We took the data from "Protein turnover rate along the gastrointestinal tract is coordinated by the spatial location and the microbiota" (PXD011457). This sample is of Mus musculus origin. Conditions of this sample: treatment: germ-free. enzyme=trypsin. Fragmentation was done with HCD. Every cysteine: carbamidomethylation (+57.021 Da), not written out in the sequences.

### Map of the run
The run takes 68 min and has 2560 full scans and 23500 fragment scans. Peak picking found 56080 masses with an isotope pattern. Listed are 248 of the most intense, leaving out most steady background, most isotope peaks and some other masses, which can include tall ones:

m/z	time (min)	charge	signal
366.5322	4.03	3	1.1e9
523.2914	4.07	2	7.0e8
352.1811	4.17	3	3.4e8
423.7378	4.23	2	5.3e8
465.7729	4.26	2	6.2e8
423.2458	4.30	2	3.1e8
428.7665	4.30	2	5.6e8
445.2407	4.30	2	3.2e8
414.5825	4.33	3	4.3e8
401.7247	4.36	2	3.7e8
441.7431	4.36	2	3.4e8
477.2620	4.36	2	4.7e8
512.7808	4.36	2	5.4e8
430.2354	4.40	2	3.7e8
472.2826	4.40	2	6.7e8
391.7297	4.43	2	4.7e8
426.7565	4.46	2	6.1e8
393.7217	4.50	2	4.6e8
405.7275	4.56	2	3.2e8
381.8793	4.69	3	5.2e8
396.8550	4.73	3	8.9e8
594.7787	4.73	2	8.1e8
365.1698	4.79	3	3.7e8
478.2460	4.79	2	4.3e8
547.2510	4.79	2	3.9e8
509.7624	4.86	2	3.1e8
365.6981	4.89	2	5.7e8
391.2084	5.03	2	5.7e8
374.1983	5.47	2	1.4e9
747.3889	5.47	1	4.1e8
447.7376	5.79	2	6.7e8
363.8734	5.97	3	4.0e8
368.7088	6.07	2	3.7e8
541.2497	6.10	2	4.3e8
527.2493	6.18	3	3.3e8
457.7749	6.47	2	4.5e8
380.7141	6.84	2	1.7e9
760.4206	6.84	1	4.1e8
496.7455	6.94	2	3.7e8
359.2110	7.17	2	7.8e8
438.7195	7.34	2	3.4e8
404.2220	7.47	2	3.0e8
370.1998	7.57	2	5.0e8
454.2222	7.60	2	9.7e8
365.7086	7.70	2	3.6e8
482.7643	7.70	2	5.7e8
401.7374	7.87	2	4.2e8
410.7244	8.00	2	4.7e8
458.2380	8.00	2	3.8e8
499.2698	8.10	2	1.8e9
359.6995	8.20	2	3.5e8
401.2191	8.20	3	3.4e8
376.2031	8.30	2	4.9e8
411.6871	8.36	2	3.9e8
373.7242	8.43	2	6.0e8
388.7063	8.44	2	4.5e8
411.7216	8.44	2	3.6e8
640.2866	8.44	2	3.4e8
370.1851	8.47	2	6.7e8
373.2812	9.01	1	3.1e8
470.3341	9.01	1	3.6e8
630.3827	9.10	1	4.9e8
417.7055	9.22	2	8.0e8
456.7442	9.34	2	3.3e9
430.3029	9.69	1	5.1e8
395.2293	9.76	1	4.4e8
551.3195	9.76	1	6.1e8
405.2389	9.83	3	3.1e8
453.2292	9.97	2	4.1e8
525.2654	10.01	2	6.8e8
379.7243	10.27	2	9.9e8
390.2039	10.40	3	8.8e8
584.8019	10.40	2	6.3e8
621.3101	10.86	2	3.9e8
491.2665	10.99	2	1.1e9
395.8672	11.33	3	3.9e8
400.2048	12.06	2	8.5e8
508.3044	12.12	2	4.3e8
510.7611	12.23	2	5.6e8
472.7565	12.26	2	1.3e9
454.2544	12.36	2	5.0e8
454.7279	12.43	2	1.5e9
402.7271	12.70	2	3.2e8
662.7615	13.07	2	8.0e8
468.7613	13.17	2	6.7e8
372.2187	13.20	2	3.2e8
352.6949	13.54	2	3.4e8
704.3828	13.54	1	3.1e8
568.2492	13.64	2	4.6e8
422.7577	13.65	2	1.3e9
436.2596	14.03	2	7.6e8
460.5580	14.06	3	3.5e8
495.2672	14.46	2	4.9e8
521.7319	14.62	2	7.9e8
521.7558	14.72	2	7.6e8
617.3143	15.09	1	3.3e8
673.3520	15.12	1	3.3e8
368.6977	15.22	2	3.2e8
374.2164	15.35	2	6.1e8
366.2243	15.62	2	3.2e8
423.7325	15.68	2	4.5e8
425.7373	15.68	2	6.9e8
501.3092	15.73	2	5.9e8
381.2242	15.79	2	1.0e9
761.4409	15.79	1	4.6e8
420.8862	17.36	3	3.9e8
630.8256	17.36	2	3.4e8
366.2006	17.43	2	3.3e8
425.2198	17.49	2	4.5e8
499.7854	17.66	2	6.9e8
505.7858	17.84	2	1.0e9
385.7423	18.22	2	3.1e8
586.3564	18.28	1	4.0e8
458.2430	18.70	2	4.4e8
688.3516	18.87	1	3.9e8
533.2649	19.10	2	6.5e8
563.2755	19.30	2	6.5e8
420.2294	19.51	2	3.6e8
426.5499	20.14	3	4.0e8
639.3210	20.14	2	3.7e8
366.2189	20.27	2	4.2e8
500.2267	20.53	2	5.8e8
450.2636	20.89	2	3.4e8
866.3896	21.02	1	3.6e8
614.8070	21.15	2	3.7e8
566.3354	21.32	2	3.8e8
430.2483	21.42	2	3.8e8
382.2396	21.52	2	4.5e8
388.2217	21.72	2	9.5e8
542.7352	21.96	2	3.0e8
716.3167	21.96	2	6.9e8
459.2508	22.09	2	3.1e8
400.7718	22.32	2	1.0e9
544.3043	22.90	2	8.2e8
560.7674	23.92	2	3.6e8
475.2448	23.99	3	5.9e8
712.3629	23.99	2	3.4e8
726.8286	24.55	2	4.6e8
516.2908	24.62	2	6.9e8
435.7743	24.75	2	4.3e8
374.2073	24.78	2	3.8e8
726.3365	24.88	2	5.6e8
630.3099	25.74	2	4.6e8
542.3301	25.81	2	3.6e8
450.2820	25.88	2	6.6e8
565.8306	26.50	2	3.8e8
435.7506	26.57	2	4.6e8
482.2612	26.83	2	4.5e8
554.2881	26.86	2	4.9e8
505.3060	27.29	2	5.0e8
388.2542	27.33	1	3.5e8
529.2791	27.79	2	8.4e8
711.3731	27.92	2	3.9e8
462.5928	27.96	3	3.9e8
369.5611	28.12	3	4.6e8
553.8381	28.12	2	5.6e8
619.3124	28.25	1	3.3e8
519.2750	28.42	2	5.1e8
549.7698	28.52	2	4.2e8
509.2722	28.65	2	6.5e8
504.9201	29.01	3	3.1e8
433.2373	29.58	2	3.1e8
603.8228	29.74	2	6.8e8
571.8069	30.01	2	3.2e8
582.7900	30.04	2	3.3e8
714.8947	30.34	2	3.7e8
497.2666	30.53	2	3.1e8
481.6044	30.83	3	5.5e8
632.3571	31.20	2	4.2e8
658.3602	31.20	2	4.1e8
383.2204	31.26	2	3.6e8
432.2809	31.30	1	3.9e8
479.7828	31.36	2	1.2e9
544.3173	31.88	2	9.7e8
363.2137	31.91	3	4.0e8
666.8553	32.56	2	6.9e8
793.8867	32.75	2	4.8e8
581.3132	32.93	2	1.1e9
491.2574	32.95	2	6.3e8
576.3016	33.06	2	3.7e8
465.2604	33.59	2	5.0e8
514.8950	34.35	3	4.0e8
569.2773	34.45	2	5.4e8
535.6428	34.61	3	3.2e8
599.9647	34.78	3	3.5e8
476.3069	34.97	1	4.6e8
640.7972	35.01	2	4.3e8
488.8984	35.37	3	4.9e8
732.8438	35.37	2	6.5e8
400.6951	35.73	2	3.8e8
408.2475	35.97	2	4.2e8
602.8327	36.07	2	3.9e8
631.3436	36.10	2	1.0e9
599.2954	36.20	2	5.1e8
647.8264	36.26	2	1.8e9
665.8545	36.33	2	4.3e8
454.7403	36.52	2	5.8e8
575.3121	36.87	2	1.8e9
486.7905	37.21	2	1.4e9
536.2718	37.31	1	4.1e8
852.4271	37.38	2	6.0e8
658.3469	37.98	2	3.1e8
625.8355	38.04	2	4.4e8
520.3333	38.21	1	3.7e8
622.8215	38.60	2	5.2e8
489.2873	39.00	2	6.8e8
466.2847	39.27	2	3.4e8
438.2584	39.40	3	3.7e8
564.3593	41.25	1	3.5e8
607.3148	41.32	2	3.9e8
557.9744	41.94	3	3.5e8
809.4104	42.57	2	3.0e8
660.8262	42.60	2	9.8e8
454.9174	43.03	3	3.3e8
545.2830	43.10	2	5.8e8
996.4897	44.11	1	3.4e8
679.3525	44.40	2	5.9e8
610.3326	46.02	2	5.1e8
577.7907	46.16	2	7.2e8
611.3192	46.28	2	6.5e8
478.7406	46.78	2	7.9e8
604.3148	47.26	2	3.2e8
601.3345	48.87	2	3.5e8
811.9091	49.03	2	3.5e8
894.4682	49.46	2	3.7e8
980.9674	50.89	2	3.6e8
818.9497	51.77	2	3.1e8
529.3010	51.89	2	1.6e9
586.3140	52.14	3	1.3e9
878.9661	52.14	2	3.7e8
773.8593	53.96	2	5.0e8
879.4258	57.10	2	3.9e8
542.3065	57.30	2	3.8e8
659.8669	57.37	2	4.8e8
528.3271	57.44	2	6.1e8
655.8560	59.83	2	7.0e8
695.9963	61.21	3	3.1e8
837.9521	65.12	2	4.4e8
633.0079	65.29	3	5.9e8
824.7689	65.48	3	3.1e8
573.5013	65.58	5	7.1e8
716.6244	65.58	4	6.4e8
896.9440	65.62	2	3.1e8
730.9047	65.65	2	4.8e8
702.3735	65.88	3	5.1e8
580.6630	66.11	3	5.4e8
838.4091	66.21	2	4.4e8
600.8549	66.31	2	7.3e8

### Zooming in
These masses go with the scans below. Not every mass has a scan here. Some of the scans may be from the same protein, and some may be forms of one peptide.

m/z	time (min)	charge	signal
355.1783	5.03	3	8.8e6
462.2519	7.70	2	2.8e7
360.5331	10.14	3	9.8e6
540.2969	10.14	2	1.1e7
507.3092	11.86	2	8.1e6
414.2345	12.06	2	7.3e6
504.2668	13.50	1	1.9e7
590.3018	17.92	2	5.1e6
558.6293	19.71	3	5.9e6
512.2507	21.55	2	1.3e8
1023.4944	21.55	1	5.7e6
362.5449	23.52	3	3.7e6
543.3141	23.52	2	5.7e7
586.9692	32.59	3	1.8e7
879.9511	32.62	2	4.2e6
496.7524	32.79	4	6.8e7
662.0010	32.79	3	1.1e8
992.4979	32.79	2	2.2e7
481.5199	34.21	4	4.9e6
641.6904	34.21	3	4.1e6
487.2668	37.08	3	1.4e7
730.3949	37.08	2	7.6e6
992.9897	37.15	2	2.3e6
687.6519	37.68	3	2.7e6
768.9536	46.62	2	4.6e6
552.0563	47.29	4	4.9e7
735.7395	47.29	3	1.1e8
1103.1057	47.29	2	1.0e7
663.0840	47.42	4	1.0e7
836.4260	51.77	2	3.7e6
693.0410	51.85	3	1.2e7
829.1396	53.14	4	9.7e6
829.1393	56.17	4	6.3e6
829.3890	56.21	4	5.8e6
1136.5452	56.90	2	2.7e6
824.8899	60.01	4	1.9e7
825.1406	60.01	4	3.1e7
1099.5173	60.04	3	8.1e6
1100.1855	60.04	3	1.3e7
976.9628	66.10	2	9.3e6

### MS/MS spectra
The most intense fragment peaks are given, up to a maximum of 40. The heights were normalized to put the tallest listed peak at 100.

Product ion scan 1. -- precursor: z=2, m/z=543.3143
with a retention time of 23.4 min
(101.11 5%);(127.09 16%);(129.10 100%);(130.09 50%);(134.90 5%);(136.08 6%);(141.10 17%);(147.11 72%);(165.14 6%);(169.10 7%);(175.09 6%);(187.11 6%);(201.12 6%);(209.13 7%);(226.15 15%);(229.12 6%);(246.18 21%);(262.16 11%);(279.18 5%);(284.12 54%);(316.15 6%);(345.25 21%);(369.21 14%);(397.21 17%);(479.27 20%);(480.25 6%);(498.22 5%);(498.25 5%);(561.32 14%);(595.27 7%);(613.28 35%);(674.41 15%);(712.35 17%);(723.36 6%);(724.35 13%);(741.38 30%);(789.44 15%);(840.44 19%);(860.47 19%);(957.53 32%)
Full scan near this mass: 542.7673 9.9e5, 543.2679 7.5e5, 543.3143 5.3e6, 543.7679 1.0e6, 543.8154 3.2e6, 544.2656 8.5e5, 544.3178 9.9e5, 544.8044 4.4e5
Fragment annotation:
  101.11 a1
  129.10 y1-H2O
  130.09 y1-NH3
  141.10 int PA-CO
  147.11 y1
  169.10 int PA
  201.12 int DI-CO
  209.13 b2-NH3
  226.15 b2
  229.12 int DI
  246.18 y2
  279.18 b3-H2O
  284.12 int PAD
  316.15 int TDV
  345.25 y3
  397.21 int PADI
  479.27 y9++
  498.25 int PADIT
  561.32 y5
  613.28 int PADITD
  674.41 y6
  723.36 b7-H2O
  724.35 b7-NH3
  741.38 b7
  789.44 y7
  840.44 b8
  860.47 y8
  957.53 y9
Best candidate: KPADITDVVK
Estimated probability: 0.99

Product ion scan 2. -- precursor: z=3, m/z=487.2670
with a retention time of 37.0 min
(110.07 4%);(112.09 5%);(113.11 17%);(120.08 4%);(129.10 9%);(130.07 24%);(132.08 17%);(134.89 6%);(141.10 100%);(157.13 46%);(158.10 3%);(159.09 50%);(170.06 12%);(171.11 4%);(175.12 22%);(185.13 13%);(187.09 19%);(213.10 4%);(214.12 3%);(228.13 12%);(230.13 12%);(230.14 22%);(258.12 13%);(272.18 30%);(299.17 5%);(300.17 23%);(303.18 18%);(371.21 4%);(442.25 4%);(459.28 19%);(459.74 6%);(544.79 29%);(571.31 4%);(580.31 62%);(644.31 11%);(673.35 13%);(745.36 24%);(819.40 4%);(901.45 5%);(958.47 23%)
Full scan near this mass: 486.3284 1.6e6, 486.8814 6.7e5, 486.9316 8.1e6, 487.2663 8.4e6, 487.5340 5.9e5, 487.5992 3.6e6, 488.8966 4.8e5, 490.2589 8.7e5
Fragment annotation:
  112.09 immonium R-NH3
  157.13 int AL-CO
  159.09 immonium W
  171.11 int LG
  175.12 y1
  185.13 int AL
  214.12 int GGV
  228.13 int LGG
  230.13 int WA-CO
  230.14 y3++
  258.12 int WA
  272.18 a2
  299.17 int ALGG
  300.17 b2
  303.18 y2
  371.21 b3
  442.25 y3-NH3
  459.28 y3
  459.74 y8++
  544.79 y10++
  571.31 y11-H2O++
  580.31 y11++
  644.31 y5-NH3
  673.35 y12++
  745.36 y6-NH3
  901.45 y8-NH3
  958.47 y9-NH3
Best candidate: IWALGGVTSDRQR via the M+1 peak
Estimated probability: 0.99

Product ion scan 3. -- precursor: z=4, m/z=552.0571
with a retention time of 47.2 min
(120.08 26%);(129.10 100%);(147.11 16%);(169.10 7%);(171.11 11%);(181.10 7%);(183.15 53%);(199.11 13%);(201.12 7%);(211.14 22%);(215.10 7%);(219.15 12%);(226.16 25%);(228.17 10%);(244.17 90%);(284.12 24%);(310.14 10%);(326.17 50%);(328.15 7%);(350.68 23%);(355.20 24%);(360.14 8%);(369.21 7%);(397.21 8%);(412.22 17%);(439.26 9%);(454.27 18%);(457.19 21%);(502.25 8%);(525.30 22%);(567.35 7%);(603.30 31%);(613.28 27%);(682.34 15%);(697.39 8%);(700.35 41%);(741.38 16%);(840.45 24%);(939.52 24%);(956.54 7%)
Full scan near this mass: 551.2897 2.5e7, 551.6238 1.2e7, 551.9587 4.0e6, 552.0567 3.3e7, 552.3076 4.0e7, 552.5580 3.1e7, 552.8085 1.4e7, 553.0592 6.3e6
Compared with scan 1, this peptide measures about 1119.59 Da heavier. Recurring here: that scan's b2, b7, b8 and y1.
Fragment annotation:
  129.10 y1-H2O
  147.11 y1
  169.10 int PA
  171.11 int PT-CO
  181.10 int PT-H2O
  183.15 int PI-CO
  199.11 int PT
  211.14 int PI
  215.10 int DV
  226.16 b2
  228.17 int VK
  244.17 y2
  284.12 int PAD
  310.14 int PTE-H2O
  326.17 int PID
  328.15 int PTE
  350.68 y6++
  355.20 y3-H2O
  360.14 int TEE
  397.21 int PADI
  412.22 b4
  439.26 int PIDL
  454.27 int KPID
  457.19 int PTEE
  502.25 y4
  525.30 b5
  603.30 y5
  613.28 int PADITD
  682.34 y6-H2O
  700.35 y6
  741.38 b7
  840.45 b8
  939.52 b9
Best candidate: KPADITDVVKPIDLPTEEPK
Estimated probability: 0.99

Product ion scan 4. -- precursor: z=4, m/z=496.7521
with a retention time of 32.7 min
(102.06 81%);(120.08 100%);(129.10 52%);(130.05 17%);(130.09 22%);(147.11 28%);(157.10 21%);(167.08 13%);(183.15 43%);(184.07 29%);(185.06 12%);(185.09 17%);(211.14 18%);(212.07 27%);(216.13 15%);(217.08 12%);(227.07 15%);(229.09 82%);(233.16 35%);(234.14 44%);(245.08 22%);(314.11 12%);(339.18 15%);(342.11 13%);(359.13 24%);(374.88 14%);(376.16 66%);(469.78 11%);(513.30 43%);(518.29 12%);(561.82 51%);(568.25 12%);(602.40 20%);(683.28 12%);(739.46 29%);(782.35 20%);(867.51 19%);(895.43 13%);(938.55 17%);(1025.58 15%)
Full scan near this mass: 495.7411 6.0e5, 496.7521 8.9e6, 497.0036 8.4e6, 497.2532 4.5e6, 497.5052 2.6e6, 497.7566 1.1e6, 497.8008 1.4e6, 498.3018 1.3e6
Fragment annotation:
  102.06 immonium E
  120.08 immonium F
  129.10 y1-H2O
  130.09 y1-NH3
  147.11 y1
  157.10 int PS-CO
  167.08 int PS-H2O
  185.09 int PS
  212.07 b2-NH3
  216.13 y2-H2O
  217.08 int ED-CO
  227.07 int ED-H2O
  229.09 b2
  234.14 y2
  245.08 int ED
  359.13 b3-NH3
  374.88 y10+++
  376.16 b3
  469.78 y8++
  513.30 y9++
  561.82 y10++
  602.40 y5
  739.46 y6
  867.51 y7
  938.55 y8
  1025.58 y9
Best candidate: NNFLEDEPSAQHRLVSK
Estimated probability: 0.99

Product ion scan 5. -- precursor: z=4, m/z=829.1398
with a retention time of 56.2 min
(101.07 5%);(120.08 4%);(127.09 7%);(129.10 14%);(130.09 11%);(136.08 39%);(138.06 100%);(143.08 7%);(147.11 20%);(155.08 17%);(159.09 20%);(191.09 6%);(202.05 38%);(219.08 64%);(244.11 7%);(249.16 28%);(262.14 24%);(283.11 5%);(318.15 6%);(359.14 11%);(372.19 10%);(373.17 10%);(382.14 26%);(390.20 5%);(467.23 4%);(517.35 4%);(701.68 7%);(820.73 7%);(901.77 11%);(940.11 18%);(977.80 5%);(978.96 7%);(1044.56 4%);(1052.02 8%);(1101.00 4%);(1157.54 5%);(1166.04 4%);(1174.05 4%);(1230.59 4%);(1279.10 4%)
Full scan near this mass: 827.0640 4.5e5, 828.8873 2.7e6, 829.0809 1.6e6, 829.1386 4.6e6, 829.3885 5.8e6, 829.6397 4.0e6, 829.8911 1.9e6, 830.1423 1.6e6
Fragment annotation:
  101.07 immonium Q
  129.10 y1-H2O
  130.09 y1-NH3
  136.08 immonium Y
  147.11 y1
  155.08 b2-CH4SO
  159.09 immonium W
  191.09 a2
  219.08 b2
  244.11 int GW
  262.14 y2
  318.15 b3-CH4SO
  359.14 int DGW
  372.19 y3-H2O
  373.17 y3-NH3
  382.14 b3
  390.20 y3
  701.68 y18+++
  820.73 y21+++
  901.77 y23+++
  940.11 y24+++
  977.80 y25+++
  1052.02 y18++
  1174.05 y20++
  1230.59 y21++
Best candidate: AM[+15.9949]YIDGWIEDGEVRMNPPRPETSYVQDK via the M+1 peak
Estimated probability: 0.90

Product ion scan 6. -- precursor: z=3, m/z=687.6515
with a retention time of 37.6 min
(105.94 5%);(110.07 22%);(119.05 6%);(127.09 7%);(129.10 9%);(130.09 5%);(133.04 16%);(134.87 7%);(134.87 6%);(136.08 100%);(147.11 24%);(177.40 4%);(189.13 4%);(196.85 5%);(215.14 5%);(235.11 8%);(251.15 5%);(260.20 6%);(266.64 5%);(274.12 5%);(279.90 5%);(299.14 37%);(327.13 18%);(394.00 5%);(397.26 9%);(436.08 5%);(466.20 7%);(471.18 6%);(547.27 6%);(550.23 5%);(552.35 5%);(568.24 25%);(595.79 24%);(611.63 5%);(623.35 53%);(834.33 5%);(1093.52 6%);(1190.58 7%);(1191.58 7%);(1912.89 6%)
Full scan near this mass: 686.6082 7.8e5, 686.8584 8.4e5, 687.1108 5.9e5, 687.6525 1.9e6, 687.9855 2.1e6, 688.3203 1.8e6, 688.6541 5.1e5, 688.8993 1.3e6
Fragment annotation:
  110.07 immonium H
  129.10 y1-H2O
  130.09 y1-NH3
  133.04 immonium C(cam)
  136.08 immonium Y
  147.11 y1
  235.11 int YA
  251.15 int HL
  260.20 y2
  274.12 int LC
  299.14 a2
  327.13 b2
  397.26 y3
  471.18 int PGNSD
  547.27 y10++
  568.24 int PPGNSD
  595.79 y11++
  623.35 y5
  1093.52 y10
  1190.58 y11
  1191.58 y11 isotope
Best candidate: YYAELCAPPGNSDPEHLK
Estimated probability: 0.90

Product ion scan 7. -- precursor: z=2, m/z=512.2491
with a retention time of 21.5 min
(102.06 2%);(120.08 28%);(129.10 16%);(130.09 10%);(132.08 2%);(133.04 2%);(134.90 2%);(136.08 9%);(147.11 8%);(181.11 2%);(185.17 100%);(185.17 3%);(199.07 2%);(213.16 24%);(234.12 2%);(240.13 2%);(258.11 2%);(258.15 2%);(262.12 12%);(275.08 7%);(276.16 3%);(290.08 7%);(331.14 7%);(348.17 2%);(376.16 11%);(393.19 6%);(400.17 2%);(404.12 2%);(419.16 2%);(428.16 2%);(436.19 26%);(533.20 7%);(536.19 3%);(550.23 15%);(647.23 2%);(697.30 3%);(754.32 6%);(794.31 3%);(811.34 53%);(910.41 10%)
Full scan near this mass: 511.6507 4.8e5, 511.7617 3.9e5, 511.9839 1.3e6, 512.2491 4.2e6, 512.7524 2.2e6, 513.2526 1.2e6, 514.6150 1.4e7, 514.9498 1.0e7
Fragment annotation:
  102.06 immonium E
  120.08 immonium F
  129.10 y1-H2O
  130.09 y1-NH3
  133.04 immonium C(cam)
  147.11 y1
  185.17 a2
  213.16 b2
  234.12 int FN-CO
  258.15 y2-H2O
  262.12 int FN
  275.08 int NC
  276.16 y2
  290.08 int CE
  376.16 int GGFN
  404.12 int NCE
  419.16 y3-NH3
  436.19 y3
  533.20 y4-NH3
  550.23 y4
  697.30 y5
  754.32 y6
  794.31 y7-NH3
  811.34 y7
  910.41 y8
Best candidate: IVGGFNCEK
Estimated probability: 0.99

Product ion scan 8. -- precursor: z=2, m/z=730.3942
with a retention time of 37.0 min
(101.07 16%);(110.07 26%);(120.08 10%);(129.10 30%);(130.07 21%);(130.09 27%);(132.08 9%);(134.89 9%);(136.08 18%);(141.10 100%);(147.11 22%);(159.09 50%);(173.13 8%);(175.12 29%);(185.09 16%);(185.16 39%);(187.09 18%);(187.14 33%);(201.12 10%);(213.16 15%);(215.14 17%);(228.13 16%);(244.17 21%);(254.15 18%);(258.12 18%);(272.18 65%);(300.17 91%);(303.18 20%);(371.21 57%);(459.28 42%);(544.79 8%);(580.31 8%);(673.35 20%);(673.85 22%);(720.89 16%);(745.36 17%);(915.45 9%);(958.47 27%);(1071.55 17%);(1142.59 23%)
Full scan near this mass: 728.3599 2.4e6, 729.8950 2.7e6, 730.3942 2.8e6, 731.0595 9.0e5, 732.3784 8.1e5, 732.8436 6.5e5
Fragment annotation:
  101.07 immonium Q
  159.09 immonium W
  173.13 int VT-CO
  175.12 y1
  201.12 int VT
  228.13 int LGG
  258.12 int WA
  272.18 a2
  300.17 b2
  303.18 y2
  371.21 b3
  459.28 y3
  544.79 y10++
  580.31 y11++
  673.35 y12++
  673.85 y12++ isotope
  720.89 parent-H2O++
  745.36 y6-NH3
  958.47 y9-NH3
  1071.55 y10-NH3
  1142.59 y11-NH3
Best candidate: IWALGGVTSDRQR via the M+1 peak
Estimated probability: 0.99

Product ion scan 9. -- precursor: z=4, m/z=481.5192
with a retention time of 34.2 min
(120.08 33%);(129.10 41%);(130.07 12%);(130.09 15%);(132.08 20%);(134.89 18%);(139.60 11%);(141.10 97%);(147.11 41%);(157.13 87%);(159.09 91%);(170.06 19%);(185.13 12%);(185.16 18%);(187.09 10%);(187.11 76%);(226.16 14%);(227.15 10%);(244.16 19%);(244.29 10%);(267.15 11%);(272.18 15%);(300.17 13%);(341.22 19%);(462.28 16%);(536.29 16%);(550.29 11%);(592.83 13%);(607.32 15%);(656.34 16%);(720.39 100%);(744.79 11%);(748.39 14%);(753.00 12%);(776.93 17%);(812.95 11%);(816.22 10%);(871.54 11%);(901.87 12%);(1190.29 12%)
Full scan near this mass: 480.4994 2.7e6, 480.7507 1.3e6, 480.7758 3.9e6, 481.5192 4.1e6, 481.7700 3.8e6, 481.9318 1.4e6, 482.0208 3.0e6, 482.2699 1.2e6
Fragment annotation:
  129.10 y1-H2O
  130.09 y1-NH3
  147.11 y1
  159.09 immonium W
  226.16 y2-H2O
  244.16 y2
  272.18 a2
  300.17 b2
  341.22 y3
  462.28 y8++
  720.39 y14++
  776.93 y15++
Best candidate: IWALGGVTSDRQRAAPPK
Estimated probability: 0.90

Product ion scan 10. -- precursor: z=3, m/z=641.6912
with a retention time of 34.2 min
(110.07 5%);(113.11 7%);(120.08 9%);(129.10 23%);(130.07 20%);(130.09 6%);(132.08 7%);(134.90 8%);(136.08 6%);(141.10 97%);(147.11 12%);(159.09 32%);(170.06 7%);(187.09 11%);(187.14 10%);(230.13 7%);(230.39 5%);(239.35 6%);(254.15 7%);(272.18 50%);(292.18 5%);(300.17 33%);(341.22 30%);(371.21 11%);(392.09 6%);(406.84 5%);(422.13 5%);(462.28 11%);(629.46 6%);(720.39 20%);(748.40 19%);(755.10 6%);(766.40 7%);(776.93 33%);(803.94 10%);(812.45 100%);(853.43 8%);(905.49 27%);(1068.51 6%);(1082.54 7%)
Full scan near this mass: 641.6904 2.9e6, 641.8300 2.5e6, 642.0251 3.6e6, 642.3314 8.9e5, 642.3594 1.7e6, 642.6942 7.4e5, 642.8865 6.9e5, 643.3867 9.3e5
Same neutral mass as scan 9, at another charge and at about the same time. Recurring here: that scan's b2, y1, y3, y8++, y14++ and y15++.
Fragment annotation:
  129.10 y1-H2O
  130.09 y1-NH3
  147.11 y1
  159.09 immonium W
  272.18 a2
  300.17 b2
  341.22 y3
  371.21 b3
  462.28 y8++
  720.39 y14++
  776.93 y15++
  803.94 y16-NH3++
  812.45 y16++
  905.49 y17++
Best candidate: IWALGGVTSDRQRAAPPK
Estimated probability: 0.90

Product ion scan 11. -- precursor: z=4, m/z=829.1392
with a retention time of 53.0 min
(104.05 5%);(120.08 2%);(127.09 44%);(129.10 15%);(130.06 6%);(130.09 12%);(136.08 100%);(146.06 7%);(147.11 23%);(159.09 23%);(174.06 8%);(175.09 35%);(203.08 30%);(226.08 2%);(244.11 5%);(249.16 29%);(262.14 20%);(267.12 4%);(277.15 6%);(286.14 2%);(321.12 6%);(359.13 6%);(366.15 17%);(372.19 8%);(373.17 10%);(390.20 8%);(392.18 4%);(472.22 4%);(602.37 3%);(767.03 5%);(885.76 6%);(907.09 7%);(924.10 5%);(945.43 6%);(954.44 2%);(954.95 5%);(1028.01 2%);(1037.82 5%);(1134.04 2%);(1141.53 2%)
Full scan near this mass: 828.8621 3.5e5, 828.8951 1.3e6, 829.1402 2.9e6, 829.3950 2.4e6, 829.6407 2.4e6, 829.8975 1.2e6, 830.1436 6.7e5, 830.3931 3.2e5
Fragment annotation:
  104.05 immonium M
  129.10 y1-H2O
  130.09 y1-NH3
  136.08 immonium Y
  147.11 y1
  159.09 immonium W
  175.09 a2
  203.08 b2
  244.11 int GW
  249.16 int YI-CO
  262.14 y2
  277.15 int YI
  286.14 int IDG
  359.13 int DGW
  366.15 b3
  372.19 y3-H2O
  373.17 y3-NH3
  390.20 y3
  392.18 int YID
  472.22 int IDGW
  907.09 y23+++
  945.43 y24+++
Best candidate: AMYIDGWIEDGEVRM[+15.9949]NPPRPETSYVQDK via the M+1 peak
Estimated probability: 0.85

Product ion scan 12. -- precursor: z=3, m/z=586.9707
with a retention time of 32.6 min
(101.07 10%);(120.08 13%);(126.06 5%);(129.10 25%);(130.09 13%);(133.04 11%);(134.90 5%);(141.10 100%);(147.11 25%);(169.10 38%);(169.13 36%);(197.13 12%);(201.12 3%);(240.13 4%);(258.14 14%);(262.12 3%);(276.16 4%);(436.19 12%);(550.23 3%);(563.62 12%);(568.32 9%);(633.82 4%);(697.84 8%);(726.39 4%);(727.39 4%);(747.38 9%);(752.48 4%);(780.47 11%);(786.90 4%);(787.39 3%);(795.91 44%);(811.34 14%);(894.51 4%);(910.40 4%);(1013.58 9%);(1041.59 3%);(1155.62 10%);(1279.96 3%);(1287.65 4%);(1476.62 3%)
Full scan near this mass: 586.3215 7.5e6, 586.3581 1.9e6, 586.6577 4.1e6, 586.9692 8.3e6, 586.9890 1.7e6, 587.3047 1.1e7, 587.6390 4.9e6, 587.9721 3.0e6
Against scan 7, the neutral mass is about 735.41 Da heavier. Shared peaks include that scan's y1, y2, y3, y4, y7 and y8.
Fragment annotation:
  101.07 immonium Q
  120.08 immonium F
  129.10 y1-H2O
  130.09 y1-NH3
  133.04 immonium C(cam)
  141.10 a2
  147.11 y1
  169.10 b2
  169.13 int PV-CO
  197.13 int PV
  258.14 y2-H2O
  262.12 int FN
  276.16 y2
  436.19 y3
  550.23 y4
  568.32 int PVQSR
  633.82 y11++
  697.84 y12++
  747.38 y13++
  786.90 y14-H2O++
  787.39 y14-NH3++
  795.91 y14++
  811.34 y7
  910.40 y8
Best candidate: APPVQSRIVGGFNCEK
Estimated probability: 0.99

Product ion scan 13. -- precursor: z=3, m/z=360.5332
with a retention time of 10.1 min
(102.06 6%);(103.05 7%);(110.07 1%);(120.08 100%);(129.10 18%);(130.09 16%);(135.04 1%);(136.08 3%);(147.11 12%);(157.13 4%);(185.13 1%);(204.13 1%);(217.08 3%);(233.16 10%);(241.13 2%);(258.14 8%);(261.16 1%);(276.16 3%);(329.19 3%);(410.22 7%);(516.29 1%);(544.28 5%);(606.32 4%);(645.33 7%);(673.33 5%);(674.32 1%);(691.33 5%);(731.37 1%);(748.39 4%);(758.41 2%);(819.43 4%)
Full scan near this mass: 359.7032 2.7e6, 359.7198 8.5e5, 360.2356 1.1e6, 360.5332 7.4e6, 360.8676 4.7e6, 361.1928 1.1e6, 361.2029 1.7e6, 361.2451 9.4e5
Fragment annotation:
  102.06 immonium E
  129.10 b2++
  130.09 y1-NH3
  136.08 immonium Y
  147.11 y1
  261.16 y2
  410.22 b7++
  731.37 b6-NH3
  748.39 b6
  819.43 b7
Best candidate: KKAQYEANK
Estimated probability: 0.80

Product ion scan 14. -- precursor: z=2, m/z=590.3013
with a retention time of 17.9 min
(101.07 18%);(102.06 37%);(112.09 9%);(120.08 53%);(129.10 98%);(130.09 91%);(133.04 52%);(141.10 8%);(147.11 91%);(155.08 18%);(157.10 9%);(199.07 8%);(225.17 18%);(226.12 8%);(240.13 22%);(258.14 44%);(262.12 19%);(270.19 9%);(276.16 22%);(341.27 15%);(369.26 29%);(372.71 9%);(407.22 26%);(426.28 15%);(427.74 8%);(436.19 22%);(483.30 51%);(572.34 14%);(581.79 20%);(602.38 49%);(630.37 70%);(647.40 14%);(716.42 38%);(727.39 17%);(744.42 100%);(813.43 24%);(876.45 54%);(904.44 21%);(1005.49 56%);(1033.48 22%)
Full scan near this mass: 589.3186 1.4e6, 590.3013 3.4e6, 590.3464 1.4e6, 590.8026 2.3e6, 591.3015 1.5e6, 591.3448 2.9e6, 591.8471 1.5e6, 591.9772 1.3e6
Relative to scan 7, the neutral mass is about 156.10 Da heavier. Shared peaks include that scan's y1, y2 and y3. Shifted by that mass: that scan's b2 to 369.26 (b3 here).
Fragment annotation:
  102.06 immonium E
  112.09 immonium R-NH3
  120.08 immonium F
  129.10 y1-H2O
  130.09 y1-NH3
  133.04 immonium C(cam)
  147.11 y1
  157.10 int VG
  258.14 y2-H2O
  262.12 int FN
  270.19 b2
  276.16 y2
  341.27 a3
  369.26 b3
  372.71 b7++
  426.28 b4
  436.19 y3
  483.30 b5
  581.79 parent-NH3++
  602.38 a6
  630.37 b6
  716.42 a7
  727.39 b7-NH3
  744.42 b7
  876.45 a8
  904.44 b8
  1005.49 a9
  1033.48 b9
Best candidate: RIVGGFNCEK
Estimated probability: 0.99

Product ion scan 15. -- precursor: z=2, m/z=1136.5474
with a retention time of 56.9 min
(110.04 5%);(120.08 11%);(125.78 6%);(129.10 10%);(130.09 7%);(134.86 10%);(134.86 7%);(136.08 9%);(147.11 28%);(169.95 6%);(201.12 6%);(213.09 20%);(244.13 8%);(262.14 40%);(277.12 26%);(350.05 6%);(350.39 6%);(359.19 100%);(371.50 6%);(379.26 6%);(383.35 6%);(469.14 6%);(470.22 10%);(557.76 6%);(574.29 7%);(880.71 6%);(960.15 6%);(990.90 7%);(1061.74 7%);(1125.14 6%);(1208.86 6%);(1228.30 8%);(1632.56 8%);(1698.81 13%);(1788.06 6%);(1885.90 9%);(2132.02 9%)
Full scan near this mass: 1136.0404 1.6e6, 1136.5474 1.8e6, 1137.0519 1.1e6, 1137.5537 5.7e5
Fragment annotation:
  120.08 immonium F
  129.10 y1-H2O
  130.09 y1-NH3
  136.08 immonium Y
  147.11 y1
  201.12 int IS
  213.09 int PD
  244.13 y2-H2O
  262.14 y2
  277.12 b2
  359.19 y3
  470.22 y4-NH3
  574.29 y5
Best candidate: FEISAIRDLTTGYDDSQPDK via the M+1 peak
Estimated probability: 0.90

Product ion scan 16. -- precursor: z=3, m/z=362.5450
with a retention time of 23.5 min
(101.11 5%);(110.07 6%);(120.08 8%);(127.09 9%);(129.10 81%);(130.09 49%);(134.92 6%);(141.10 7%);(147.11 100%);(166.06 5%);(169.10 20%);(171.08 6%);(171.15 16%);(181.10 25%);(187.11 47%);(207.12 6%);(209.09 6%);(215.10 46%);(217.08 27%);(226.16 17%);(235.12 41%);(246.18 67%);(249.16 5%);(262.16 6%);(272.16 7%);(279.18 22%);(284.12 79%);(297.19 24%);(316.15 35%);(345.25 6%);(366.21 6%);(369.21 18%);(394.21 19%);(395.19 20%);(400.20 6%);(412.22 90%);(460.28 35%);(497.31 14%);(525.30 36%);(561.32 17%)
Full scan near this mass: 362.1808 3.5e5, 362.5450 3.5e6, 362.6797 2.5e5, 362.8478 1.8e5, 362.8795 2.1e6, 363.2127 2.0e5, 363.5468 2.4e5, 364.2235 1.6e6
Same neutral mass as scan 1, in a different charge state and at about the same time. Shared peaks include scan 1's b2, y1, y2, y3 and y5.
Fragment annotation:
  101.11 a1
  129.10 y1-H2O
  130.09 y1-NH3
  141.10 int PA-CO
  147.11 y1
  169.10 int PA
  187.11 int DV-CO
  215.10 int DV
  217.08 int TD
  226.16 b2
  246.18 y2
  272.16 y5-H2O++
  279.18 b3-H2O
  284.12 int PAD
  297.19 b3
  316.15 int TDV
  345.25 y3
  394.21 b4-H2O
  395.19 b4-NH3
  412.22 b4
  460.28 y4
  497.31 a5
  525.30 b5
  561.32 y5
Best candidate: KPADITDVVK
Estimated probability: 0.99

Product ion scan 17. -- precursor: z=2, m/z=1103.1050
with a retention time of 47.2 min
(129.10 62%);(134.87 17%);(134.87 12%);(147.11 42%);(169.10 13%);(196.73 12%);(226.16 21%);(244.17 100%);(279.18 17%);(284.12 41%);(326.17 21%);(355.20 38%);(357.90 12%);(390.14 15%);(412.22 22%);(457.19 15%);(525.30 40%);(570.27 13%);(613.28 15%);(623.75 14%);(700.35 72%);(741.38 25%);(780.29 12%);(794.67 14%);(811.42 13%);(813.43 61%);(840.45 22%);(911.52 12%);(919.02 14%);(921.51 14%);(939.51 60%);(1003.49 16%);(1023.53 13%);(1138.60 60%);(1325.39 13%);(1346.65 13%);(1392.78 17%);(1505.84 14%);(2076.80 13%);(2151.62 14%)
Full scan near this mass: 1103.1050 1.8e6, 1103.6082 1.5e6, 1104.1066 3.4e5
The same neutral mass as scan 3, at another charge and at about the same time. Recurring here: scan 3's b4, b5, b7, b8, b9, y1, y2 and y6.
Fragment annotation:
  129.10 y1-H2O
  147.11 y1
  169.10 int PA
  226.16 b2
  244.17 y2
  279.18 b3-H2O
  284.12 int PAD
  326.17 int PID
  355.20 y3-H2O
  412.22 b4
  457.19 int PTEE
  525.30 b5
  613.28 int PADITD
  700.35 y6
  741.38 b7
  813.43 y7
  840.45 b8
  911.52 a9
  921.51 b9-H2O
  939.51 b9
  1023.53 y9-H2O
  1138.60 y10
  1392.78 b13
  1505.84 b14
Best candidate: KPADITDVVKPIDLPTEEPK
Estimated probability: 0.99

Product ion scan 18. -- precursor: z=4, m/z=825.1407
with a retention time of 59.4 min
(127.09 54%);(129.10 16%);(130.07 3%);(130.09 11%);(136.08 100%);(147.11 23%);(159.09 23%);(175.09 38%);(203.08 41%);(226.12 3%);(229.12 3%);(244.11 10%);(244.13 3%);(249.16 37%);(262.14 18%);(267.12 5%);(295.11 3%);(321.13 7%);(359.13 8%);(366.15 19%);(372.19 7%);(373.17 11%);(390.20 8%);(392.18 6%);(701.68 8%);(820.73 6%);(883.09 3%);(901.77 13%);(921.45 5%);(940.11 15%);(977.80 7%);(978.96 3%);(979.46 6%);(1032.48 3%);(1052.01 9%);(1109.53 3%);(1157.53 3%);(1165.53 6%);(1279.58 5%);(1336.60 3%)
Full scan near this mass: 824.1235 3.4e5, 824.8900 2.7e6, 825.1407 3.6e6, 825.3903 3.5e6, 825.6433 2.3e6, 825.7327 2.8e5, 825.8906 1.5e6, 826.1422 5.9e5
Fragment annotation:
  129.10 y1-H2O
  130.09 y1-NH3
  136.08 immonium Y
  147.11 y1
  159.09 immonium W
  175.09 a2
  203.08 b2
  229.12 int ID
  244.11 int GW
  244.13 y2-H2O
  262.14 y2
  267.12 int MY-CO
  295.11 int MY
  359.13 int DGW
  366.15 b3
  372.19 y3-H2O
  373.17 y3-NH3
  390.20 y3
  392.18 int YID
  701.68 y18+++
  820.73 y21+++
  901.77 y23+++
  940.11 y24+++
  977.80 y25+++
  1052.01 y18++
  1109.53 y19++
  1165.53 y20-NH3++
  1279.58 b22++
Best candidate: AMYIDGWIEDGEVRMNPPRPETSYVQDK via the M+1 peak
Estimated probability: 0.90

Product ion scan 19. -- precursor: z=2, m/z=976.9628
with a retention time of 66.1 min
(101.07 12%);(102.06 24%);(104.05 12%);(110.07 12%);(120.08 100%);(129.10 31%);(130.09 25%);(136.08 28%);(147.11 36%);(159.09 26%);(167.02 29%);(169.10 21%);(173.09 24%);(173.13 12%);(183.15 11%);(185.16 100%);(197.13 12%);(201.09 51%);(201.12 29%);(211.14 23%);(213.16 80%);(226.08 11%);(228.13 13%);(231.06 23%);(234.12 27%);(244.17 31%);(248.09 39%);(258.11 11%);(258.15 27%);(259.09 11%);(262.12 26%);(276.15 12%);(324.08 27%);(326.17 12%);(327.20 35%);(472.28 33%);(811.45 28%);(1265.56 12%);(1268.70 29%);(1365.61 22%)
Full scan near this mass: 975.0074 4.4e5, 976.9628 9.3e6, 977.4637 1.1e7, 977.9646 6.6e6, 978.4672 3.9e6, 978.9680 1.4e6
Fragment annotation:
  102.06 immonium E
  104.05 immonium M
  120.08 immonium F
  159.09 immonium W
  185.16 a2
  213.16 b2
  231.06 y2-NH3
  248.09 y2
  327.20 b3
  1365.61 y11
Best candidate: VLNFNTWIRETMAEND
Estimated probability: 0.90

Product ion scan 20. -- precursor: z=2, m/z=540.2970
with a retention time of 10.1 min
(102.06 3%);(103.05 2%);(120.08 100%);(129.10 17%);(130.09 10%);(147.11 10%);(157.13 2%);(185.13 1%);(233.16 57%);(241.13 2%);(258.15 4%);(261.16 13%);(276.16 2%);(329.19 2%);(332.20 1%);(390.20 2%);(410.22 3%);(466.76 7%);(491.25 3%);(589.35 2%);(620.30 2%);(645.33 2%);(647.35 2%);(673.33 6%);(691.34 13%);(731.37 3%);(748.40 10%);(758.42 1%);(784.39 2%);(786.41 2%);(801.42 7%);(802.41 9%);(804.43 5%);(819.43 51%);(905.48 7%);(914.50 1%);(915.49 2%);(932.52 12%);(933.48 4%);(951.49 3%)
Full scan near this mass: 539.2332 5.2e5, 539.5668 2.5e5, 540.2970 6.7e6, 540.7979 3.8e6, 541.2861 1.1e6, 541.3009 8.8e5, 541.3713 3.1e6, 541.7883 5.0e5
Fragment annotation:
  102.06 immonium E
  129.10 y1-H2O
  130.09 y1-NH3
  147.11 y1
  261.16 y2
  332.20 y3
  410.22 b7++
  731.37 b6-NH3
  748.40 b6
  801.42 b7-H2O
  802.41 b7-NH3
  819.43 b7
  905.48 a8
  933.48 b8
  951.49 y8
Best candidate: KKAQYEANK
Estimated probability: 0.90

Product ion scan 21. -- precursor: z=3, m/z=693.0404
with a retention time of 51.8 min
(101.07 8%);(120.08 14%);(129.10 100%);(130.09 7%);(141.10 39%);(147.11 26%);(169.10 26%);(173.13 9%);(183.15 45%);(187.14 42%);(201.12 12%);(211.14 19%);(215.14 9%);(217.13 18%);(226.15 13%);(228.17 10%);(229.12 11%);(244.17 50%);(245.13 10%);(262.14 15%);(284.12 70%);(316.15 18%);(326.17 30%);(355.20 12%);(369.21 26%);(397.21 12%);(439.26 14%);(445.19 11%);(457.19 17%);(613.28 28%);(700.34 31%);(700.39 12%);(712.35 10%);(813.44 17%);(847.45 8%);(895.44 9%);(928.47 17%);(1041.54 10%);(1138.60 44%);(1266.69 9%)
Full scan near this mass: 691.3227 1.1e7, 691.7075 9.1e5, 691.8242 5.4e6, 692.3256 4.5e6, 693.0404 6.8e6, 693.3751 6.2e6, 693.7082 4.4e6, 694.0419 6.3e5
Against scan 17, the neutral mass is about 128.10 Da lighter. The peaks in common include that scan's y1, y2, y7 and y10. Moved by the same mass: that scan's b4 to 284.12 (b3 here), b5 to 397.21 (b4 here), b7 to 613.28 (b6 here), b8 to 712.35 (b7 here).
Fragment annotation:
  129.10 y1-H2O
  130.09 y1-NH3
  141.10 a2
  147.11 y1
  169.10 b2
  183.15 int PI-CO
  187.14 int IT-CO
  201.12 int DI-CO
  211.14 int PI
  215.14 int IT
  226.15 y2-H2O
  228.17 int VK
  229.12 int DI
  244.17 y2
  284.12 b3
  316.15 int TDV
  326.17 int PID
  355.20 y3-H2O
  369.21 a4
  397.21 b4
  439.26 int PIDL
  445.19 int DITD
  457.19 int PTEE
  613.28 b6
  712.35 b7
  813.44 y7
  928.47 y8
  1041.54 y9
  1138.60 y10
  1266.69 y11
Best candidate: PADITDVVKPIDLPTEEPK
Estimated probability: 0.99

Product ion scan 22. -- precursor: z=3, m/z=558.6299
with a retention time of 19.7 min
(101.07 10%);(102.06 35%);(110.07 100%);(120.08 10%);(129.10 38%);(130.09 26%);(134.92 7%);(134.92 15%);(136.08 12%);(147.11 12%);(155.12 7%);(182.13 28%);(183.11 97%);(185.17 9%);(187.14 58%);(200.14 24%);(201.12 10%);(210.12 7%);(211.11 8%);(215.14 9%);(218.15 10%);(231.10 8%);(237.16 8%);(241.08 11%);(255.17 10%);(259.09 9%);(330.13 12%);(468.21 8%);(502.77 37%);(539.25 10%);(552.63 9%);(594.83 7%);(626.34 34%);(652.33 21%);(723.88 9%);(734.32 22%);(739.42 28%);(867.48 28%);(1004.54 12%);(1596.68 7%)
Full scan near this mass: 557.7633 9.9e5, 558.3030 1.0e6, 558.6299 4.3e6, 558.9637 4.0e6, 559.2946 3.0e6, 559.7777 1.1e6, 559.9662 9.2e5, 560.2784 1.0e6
Fragment annotation:
  101.07 a1
  102.06 immonium E
  110.07 immonium H
  129.10 y1-H2O
  130.09 y1-NH3
  147.11 y1
  200.14 a2
  210.12 b2-H2O
  211.11 b2-NH3
  231.10 int EE-CO
  241.08 int EE-H2O
  259.09 int EE
  330.13 int EEA
  468.21 b4-H2O
  502.77 y8++
  539.25 b5-H2O
  552.63 parent-H2O+++
  594.83 y10++
  626.34 y5
  652.33 b6-H2O
  723.88 y12++
  739.42 y6
  867.48 y7
  1004.54 y8
Best candidate: QVEEALHQLHARDK
Estimated probability: 0.99

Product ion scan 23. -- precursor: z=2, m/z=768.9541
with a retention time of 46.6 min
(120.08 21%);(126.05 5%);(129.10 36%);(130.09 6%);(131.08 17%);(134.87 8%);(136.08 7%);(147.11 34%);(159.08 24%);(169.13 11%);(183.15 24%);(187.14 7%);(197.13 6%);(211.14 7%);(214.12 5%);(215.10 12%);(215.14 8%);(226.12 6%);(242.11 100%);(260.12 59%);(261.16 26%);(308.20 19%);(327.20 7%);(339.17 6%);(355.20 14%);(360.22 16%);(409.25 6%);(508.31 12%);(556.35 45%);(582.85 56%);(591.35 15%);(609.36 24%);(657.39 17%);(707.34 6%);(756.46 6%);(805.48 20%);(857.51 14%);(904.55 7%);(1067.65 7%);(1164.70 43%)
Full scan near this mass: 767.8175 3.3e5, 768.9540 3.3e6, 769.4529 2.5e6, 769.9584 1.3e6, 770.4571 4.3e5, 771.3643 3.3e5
Fragment annotation:
  129.10 y1-H2O
  130.09 y1-NH3
  131.08 a2
  147.11 y1
  159.08 b2
  169.13 int PV-CO
  183.15 int LP-CO
  187.14 int TL-CO
  197.13 int PV
  211.14 int LP
  214.12 int VN
  215.14 int TL
  242.11 b3-H2O
  260.12 b3
  261.16 y2
  308.20 int LPP
  355.20 b4-H2O
  360.22 y3
  409.25 int TLPP
  508.31 int PPITV
  556.35 y5
  582.85 y11++
  609.36 int PPITVT
  657.39 y6
  756.46 y7
  857.51 y8
  1067.65 y10
  1164.70 y11
Best candidate: SATLPPITVTPVVNK
Estimated probability: 0.99

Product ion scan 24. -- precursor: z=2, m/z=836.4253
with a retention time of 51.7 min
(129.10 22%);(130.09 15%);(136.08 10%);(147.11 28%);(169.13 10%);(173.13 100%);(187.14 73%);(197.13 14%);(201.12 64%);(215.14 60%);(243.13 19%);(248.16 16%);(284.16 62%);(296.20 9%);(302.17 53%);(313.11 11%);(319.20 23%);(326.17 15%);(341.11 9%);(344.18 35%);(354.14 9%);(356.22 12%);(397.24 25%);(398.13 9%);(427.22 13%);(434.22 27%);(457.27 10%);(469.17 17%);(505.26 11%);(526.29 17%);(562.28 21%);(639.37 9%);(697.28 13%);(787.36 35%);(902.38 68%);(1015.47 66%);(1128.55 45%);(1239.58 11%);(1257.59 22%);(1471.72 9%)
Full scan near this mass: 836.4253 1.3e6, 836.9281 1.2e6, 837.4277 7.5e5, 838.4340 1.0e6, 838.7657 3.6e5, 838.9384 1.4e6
Fragment annotation:
  129.10 y1-H2O
  130.09 y1-NH3
  147.11 y1
  173.13 a2
  187.14 int TL-CO
  197.13 int TL-H2O
  201.12 b2
  215.14 int TL
  243.13 int LE
  248.16 y2
  284.16 b3-H2O
  302.17 b3
  319.20 y3
  326.17 int TLE-H2O
  341.11 int DN[-17.0265]GA
  344.18 int TLE
  356.22 int LEL
  397.24 b4-H2O
  434.22 y4
  457.27 int TLEL
  505.26 y5
  526.29 b5-H2O
  562.28 y6
  639.37 b6-H2O
  787.36 y9
  902.38 y10
  1015.47 y11
  1128.55 y12
  1239.58 y13-H2O
  1257.59 y13
  1471.72 y15
Best candidate: TVTLELLDN[-17.0265]GAGADATK
Estimated probability: 0.70

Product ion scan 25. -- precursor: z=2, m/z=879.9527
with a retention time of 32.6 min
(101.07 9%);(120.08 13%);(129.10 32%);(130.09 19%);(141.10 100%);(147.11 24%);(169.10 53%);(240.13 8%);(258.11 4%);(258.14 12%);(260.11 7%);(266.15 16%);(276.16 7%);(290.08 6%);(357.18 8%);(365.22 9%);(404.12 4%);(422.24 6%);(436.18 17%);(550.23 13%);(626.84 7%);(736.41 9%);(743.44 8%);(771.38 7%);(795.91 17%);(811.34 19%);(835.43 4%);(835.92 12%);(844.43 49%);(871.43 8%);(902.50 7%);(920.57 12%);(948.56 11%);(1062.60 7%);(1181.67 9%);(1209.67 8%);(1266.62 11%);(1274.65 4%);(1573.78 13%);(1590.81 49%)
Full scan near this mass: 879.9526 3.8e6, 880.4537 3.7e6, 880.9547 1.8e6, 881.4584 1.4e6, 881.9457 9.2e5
Same neutral mass as scan 12, at another charge and at about the same time. Shared peaks include scan 12's b2, y1, y2, y3, y4, y7 and y14++.
Fragment annotation:
  101.07 immonium Q
  120.08 immonium F
  129.10 y1-H2O
  130.09 y1-NH3
  141.10 a2
  147.11 y1
  169.10 b2
  258.14 y2-H2O
  266.15 b3
  276.16 y2
  290.08 int CE
  365.22 b4
  404.12 int NCE
  422.24 int PPVQ
  436.18 y3
  550.23 y4
  736.41 b7
  795.91 y14++
  811.34 y7
  835.43 y15-H2O++
  835.92 y15-NH3++
  844.43 y15++
  871.43 parent-NH3++
  920.57 a9
  948.56 b9
  1062.60 b11
  1181.67 a12
  1209.67 b12
  1266.62 y11
  1573.78 y14-NH3
  1590.81 y14
Best candidate: APPVQSRIVGGFNCEK
Estimated probability: 0.99

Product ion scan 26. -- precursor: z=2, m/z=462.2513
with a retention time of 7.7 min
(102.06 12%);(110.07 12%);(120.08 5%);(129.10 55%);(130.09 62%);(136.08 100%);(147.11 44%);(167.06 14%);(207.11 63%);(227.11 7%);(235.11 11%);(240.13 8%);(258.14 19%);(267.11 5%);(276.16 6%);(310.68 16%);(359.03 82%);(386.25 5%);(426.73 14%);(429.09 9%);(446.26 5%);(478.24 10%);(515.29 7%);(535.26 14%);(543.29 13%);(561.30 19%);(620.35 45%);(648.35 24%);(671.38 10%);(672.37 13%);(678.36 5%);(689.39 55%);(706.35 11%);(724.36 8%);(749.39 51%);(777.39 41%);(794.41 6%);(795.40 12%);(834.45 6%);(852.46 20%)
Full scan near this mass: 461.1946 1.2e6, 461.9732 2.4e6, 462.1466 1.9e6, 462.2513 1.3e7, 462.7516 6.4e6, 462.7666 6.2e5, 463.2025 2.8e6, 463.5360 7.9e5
Fragment annotation:
  102.06 immonium E
  129.10 y1-H2O
  130.09 y1-NH3
  136.08 immonium Y
  147.11 y1
  207.11 a2
  235.11 b2
  258.14 y2-H2O
  276.16 y2
  426.73 y7++
  446.26 y4
  478.24 b4
  535.26 b5
  620.35 a6
  648.35 b6
  671.38 y6-H2O
  672.37 y6-NH3
  689.39 y6
  749.39 a7
  777.39 b7
  834.45 y7-H2O
  852.46 y7
Best candidate: AYSRGLEK
Estimated probability: 0.99

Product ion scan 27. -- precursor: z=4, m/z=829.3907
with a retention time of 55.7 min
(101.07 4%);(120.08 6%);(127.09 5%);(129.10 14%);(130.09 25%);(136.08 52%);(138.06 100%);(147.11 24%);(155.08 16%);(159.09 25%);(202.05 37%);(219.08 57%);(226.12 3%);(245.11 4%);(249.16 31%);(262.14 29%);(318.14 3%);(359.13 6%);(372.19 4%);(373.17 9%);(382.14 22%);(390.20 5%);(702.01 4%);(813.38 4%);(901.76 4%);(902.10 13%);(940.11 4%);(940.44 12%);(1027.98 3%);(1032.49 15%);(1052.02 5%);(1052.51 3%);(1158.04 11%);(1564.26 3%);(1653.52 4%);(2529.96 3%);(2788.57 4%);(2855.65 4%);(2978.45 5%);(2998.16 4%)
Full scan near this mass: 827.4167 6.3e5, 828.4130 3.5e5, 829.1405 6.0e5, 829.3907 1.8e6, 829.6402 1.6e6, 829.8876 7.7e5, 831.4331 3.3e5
Fragment annotation:
  101.07 immonium Q
  129.10 y1-H2O
  130.09 y1-NH3
  136.08 immonium Y
  147.11 y1
  155.08 b2-CH4SO
  159.09 immonium W
  219.08 b2
  245.11 y2-NH3
  262.14 y2
  318.14 b3-CH4SO
  359.13 int DGW
  372.19 y3-H2O
  373.17 y3-NH3
  382.14 b3
  390.20 y3
  901.76 y23+++
  902.10 y23+++ isotope
  940.11 y24+++
  940.44 y24+++ isotope
  1052.02 y18++
Best candidate: AM[+15.9949]YIDGWIEDGEVRMNPPRPETSYVQDK via the M+2 peak
Estimated probability: 0.90

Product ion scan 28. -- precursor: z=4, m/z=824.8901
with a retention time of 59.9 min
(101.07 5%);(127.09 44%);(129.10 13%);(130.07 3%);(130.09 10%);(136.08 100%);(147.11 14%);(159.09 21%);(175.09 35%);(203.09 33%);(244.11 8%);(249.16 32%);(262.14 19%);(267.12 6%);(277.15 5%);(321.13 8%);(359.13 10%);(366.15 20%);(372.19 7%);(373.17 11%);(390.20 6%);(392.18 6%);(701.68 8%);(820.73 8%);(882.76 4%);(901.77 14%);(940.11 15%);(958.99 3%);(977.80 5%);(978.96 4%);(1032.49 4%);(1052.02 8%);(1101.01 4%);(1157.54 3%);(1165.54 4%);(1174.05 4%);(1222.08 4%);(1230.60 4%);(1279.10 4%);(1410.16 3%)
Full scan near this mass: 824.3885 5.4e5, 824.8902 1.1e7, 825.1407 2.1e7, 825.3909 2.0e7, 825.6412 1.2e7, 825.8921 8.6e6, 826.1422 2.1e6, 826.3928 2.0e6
Fragment annotation:
  101.07 immonium Q
  129.10 y1-H2O
  130.09 y1-NH3
  136.08 immonium Y
  147.11 y1
  159.09 immonium W
  175.09 a2
  203.09 b2
  244.11 int GW
  249.16 int YI-CO
  262.14 y2
  277.15 int YI
  359.13 int DGW
  366.15 b3
  372.19 y3-H2O
  373.17 y3-NH3
  390.20 y3
  392.18 int YID
  701.68 y18+++
  820.73 y21+++
  882.76 y22+++
  901.77 y23+++
  940.11 y24+++
  958.99 y16++
  977.80 y25+++
  1052.02 y18++
  1165.54 y20-NH3++
  1174.05 y20++
  1222.08 y21-NH3++
  1230.60 y21++
Best candidate: AMYIDGWIEDGEVRMNPPRPETSYVQDK
Estimated probability: 0.90

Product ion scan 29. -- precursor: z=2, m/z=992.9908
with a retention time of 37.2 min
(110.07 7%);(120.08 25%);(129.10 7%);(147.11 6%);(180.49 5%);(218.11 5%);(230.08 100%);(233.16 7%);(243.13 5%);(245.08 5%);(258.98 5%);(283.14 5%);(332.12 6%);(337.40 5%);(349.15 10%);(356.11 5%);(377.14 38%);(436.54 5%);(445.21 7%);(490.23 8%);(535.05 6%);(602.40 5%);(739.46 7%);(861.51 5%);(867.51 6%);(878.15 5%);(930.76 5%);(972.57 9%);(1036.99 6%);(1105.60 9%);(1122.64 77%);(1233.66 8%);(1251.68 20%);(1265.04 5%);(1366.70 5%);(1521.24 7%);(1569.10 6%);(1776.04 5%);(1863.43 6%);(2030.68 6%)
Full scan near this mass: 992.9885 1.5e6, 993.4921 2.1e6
Against scan 4, this peptide measures about 0.99 Da heavier. The peaks in common include scan 4's y1, y5, y6 and y7. Moved by the same mass: that scan's b2 to 230.08, b3 to 377.14.
Fragment annotation:
  110.07 immonium H
  120.08 immonium F
  129.10 y1-H2O
  147.11 y1
  230.08 b2
  243.13 int LE
  245.08 int ED
  349.15 a3
  377.14 b3
  490.23 b4
  602.40 y5
  739.46 y6
  867.51 y7
  1105.60 y10-NH3
  1122.64 y10
  1233.66 y11-H2O
  1251.68 y11
  1366.70 y12
Best candidate: N[+0.9840]NFLEDEPSAQHRLVSK
Estimated probability: 0.55
Alternatives: NN[+0.9840]FLEDEPSAQHRLVSK [0.45]
The fragments leave the site open.

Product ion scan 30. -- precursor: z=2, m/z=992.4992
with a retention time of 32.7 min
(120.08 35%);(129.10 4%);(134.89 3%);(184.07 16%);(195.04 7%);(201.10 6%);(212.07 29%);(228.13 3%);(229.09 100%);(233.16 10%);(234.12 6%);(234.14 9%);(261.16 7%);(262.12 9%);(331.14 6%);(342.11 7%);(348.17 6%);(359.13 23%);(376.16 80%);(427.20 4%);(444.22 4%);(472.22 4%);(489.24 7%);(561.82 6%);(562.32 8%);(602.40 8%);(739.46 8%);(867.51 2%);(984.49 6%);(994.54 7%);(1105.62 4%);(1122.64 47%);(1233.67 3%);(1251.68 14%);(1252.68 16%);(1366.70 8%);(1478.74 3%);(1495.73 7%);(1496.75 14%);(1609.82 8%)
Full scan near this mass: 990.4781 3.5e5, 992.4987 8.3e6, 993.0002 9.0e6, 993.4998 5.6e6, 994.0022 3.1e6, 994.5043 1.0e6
The same neutral mass as scan 4, in a different charge state and at about the same time. Recurring here: that scan's b2, b3, y2, y5, y6, y7 and y10++.
Fragment annotation:
  120.08 immonium F
  129.10 y1-H2O
  201.10 a2
  212.07 b2-NH3
  229.09 b2
  233.16 int FL-CO
  234.12 int NF-CO
  234.14 y2
  261.16 int FL
  262.12 int NF
  348.17 a3
  359.13 b3-NH3
  376.16 b3
  472.22 b4-NH3
  489.24 b4
  561.82 y10++
  562.32 y10++ isotope
  602.40 y5
  739.46 y6
  867.51 y7
  1105.62 y10-NH3
  1122.64 y10
  1233.67 y11-H2O
  1251.68 y11
  1252.68 y11 isotope
  1366.70 y12
Best candidate: NNFLEDEPSAQHRLVSK
Estimated probability: 0.99

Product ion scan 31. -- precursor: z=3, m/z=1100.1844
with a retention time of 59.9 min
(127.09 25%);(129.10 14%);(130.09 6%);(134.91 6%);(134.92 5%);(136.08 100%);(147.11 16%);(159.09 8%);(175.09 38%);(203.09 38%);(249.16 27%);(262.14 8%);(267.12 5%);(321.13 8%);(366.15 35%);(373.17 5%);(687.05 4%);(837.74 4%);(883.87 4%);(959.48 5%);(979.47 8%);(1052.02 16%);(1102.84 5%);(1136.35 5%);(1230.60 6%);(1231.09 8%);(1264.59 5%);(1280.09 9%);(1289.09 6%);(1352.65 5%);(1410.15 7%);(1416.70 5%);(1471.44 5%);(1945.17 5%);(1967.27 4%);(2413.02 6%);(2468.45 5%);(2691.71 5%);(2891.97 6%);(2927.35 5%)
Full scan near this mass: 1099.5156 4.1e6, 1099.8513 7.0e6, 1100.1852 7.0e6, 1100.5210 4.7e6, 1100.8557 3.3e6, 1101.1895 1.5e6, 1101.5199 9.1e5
Fragment annotation:
  129.10 y1-H2O
  130.09 y1-NH3
  136.08 immonium Y
  147.11 y1
  159.09 immonium W
  175.09 a2
  203.09 b2
  262.14 y2
  366.15 b3
  373.17 y3-NH3
  1052.02 y18++
  1230.60 y21++
  1416.70 y12
Best candidate: AMYIDGWIEDGEVRMNPPRPETSYVQDK via the M+2 peak
Estimated probability: 0.45
Alternatives: AMYIDGWIEDGEVRMN[+0.9840]PPRPETSYVQDK via the M+1 peak [0.40]
Deamidation and a 13C precursor both add about 1 Da.

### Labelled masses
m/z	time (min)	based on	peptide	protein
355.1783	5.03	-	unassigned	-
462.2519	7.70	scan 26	AYSRGLEK	Asl
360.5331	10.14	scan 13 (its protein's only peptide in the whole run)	KKAQYEANK (uncertain)	Crebrf, if the peptide is right (rests on one peptide)
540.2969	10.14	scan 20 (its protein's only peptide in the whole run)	KKAQYEANK	Crebrf (rests on one peptide)
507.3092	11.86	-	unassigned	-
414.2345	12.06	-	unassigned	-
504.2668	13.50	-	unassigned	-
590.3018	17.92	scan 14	RIVGGFNCEK	Klk1 (or a close relative)
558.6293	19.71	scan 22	QVEEALHQLHARDK	Psmd9
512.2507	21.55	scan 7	IVGGFNCEK	Klk1 (or a close relative)
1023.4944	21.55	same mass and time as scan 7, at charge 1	IVGGFNCEK	Klk1 (or a close relative)
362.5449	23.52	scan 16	KPADITDVVK	Klk1 (or a close relative)
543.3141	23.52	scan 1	KPADITDVVK	Klk1 (or a close relative)
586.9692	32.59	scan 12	APPVQSRIVGGFNCEK	Klk1 (or a close relative)
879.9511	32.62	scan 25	APPVQSRIVGGFNCEK	Klk1 (or a close relative)
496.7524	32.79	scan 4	NNFLEDEPSAQHRLVSK	Klk1
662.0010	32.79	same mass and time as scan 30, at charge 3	NNFLEDEPSAQHRLVSK	Klk1
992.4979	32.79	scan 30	NNFLEDEPSAQHRLVSK	Klk1
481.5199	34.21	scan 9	IWALGGVTSDRQRAAPPK	Clca1
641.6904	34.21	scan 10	IWALGGVTSDRQRAAPPK	Clca1
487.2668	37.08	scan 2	IWALGGVTSDRQR via the M+1 peak	Clca1
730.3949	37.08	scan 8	IWALGGVTSDRQR via the M+1 peak	Clca1
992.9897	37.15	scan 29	N[+0.9840]NFLEDEPSAQHRLVSK (site uncertain)	Klk1
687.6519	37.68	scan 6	YYAELCAPPGNSDPEHLK	Pgm2
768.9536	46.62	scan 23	SATLPPITVTPVVNK	Clca1
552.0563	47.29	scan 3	KPADITDVVKPIDLPTEEPK	Klk1 (or a close relative)
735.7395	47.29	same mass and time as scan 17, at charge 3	KPADITDVVKPIDLPTEEPK	Klk1 (or a close relative)
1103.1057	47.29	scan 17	KPADITDVVKPIDLPTEEPK	Klk1 (or a close relative)
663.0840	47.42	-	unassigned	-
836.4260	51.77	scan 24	TVTLELLDN[-17.0265]GAGADATK (uncertain)	Clca1, if the peptide is right
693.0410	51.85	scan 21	PADITDVVKPIDLPTEEPK	Klk1 (or a close relative)
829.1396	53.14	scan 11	AMYIDGWIEDGEVRM[+15.9949]NPPRPETSYVQDK via the M+1 peak	Clca1
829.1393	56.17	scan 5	AM[+15.9949]YIDGWIEDGEVRMNPPRPETSYVQDK via the M+1 peak	Clca1
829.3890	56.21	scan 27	AM[+15.9949]YIDGWIEDGEVRMNPPRPETSYVQDK via the M+2 peak	Clca1
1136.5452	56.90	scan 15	FEISAIRDLTTGYDDSQPDK via the M+1 peak	Pgm2
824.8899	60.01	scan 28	AMYIDGWIEDGEVRMNPPRPETSYVQDK	Clca1
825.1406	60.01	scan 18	AMYIDGWIEDGEVRMNPPRPETSYVQDK via the M+1 peak	Clca1
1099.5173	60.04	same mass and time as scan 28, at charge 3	AMYIDGWIEDGEVRMNPPRPETSYVQDK	Clca1
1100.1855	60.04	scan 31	AMYIDGWIEDGEVRMNPPRPETSYVQDK via the M+2 peak (uncertain)	Clca1
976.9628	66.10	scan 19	VLNFNTWIRETMAEND	Klk1

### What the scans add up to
- Scans 1, 3, 4, 7, 12, 14, 16, 17, 19, 21, 25, 29 and 30: 8 peptides of Kallikrein-1 (Klk1, P15947). These scans cover residues 18-33, 78-94, 128-147 and 246-261 of its 261 residues. 6 of the peptides could also come from a close relative.
- Scans 2, 5, 8, 9, 10, 11, 18, 23, 27, 28 and 31: 4 peptides of Calcium-activated chloride channel regulator 1 (Clca1, Q9D7Z6). These scans cover residues 586-600, 676-693 and 696-723 of its 913 residues. Scan 24 may belong here too.
- Scans 6 and 15: 2 peptides of Phosphopentomutase (Pgm2, Q7TSV4). These scans cover residues 521-540 and 576-593 of its 620 residues.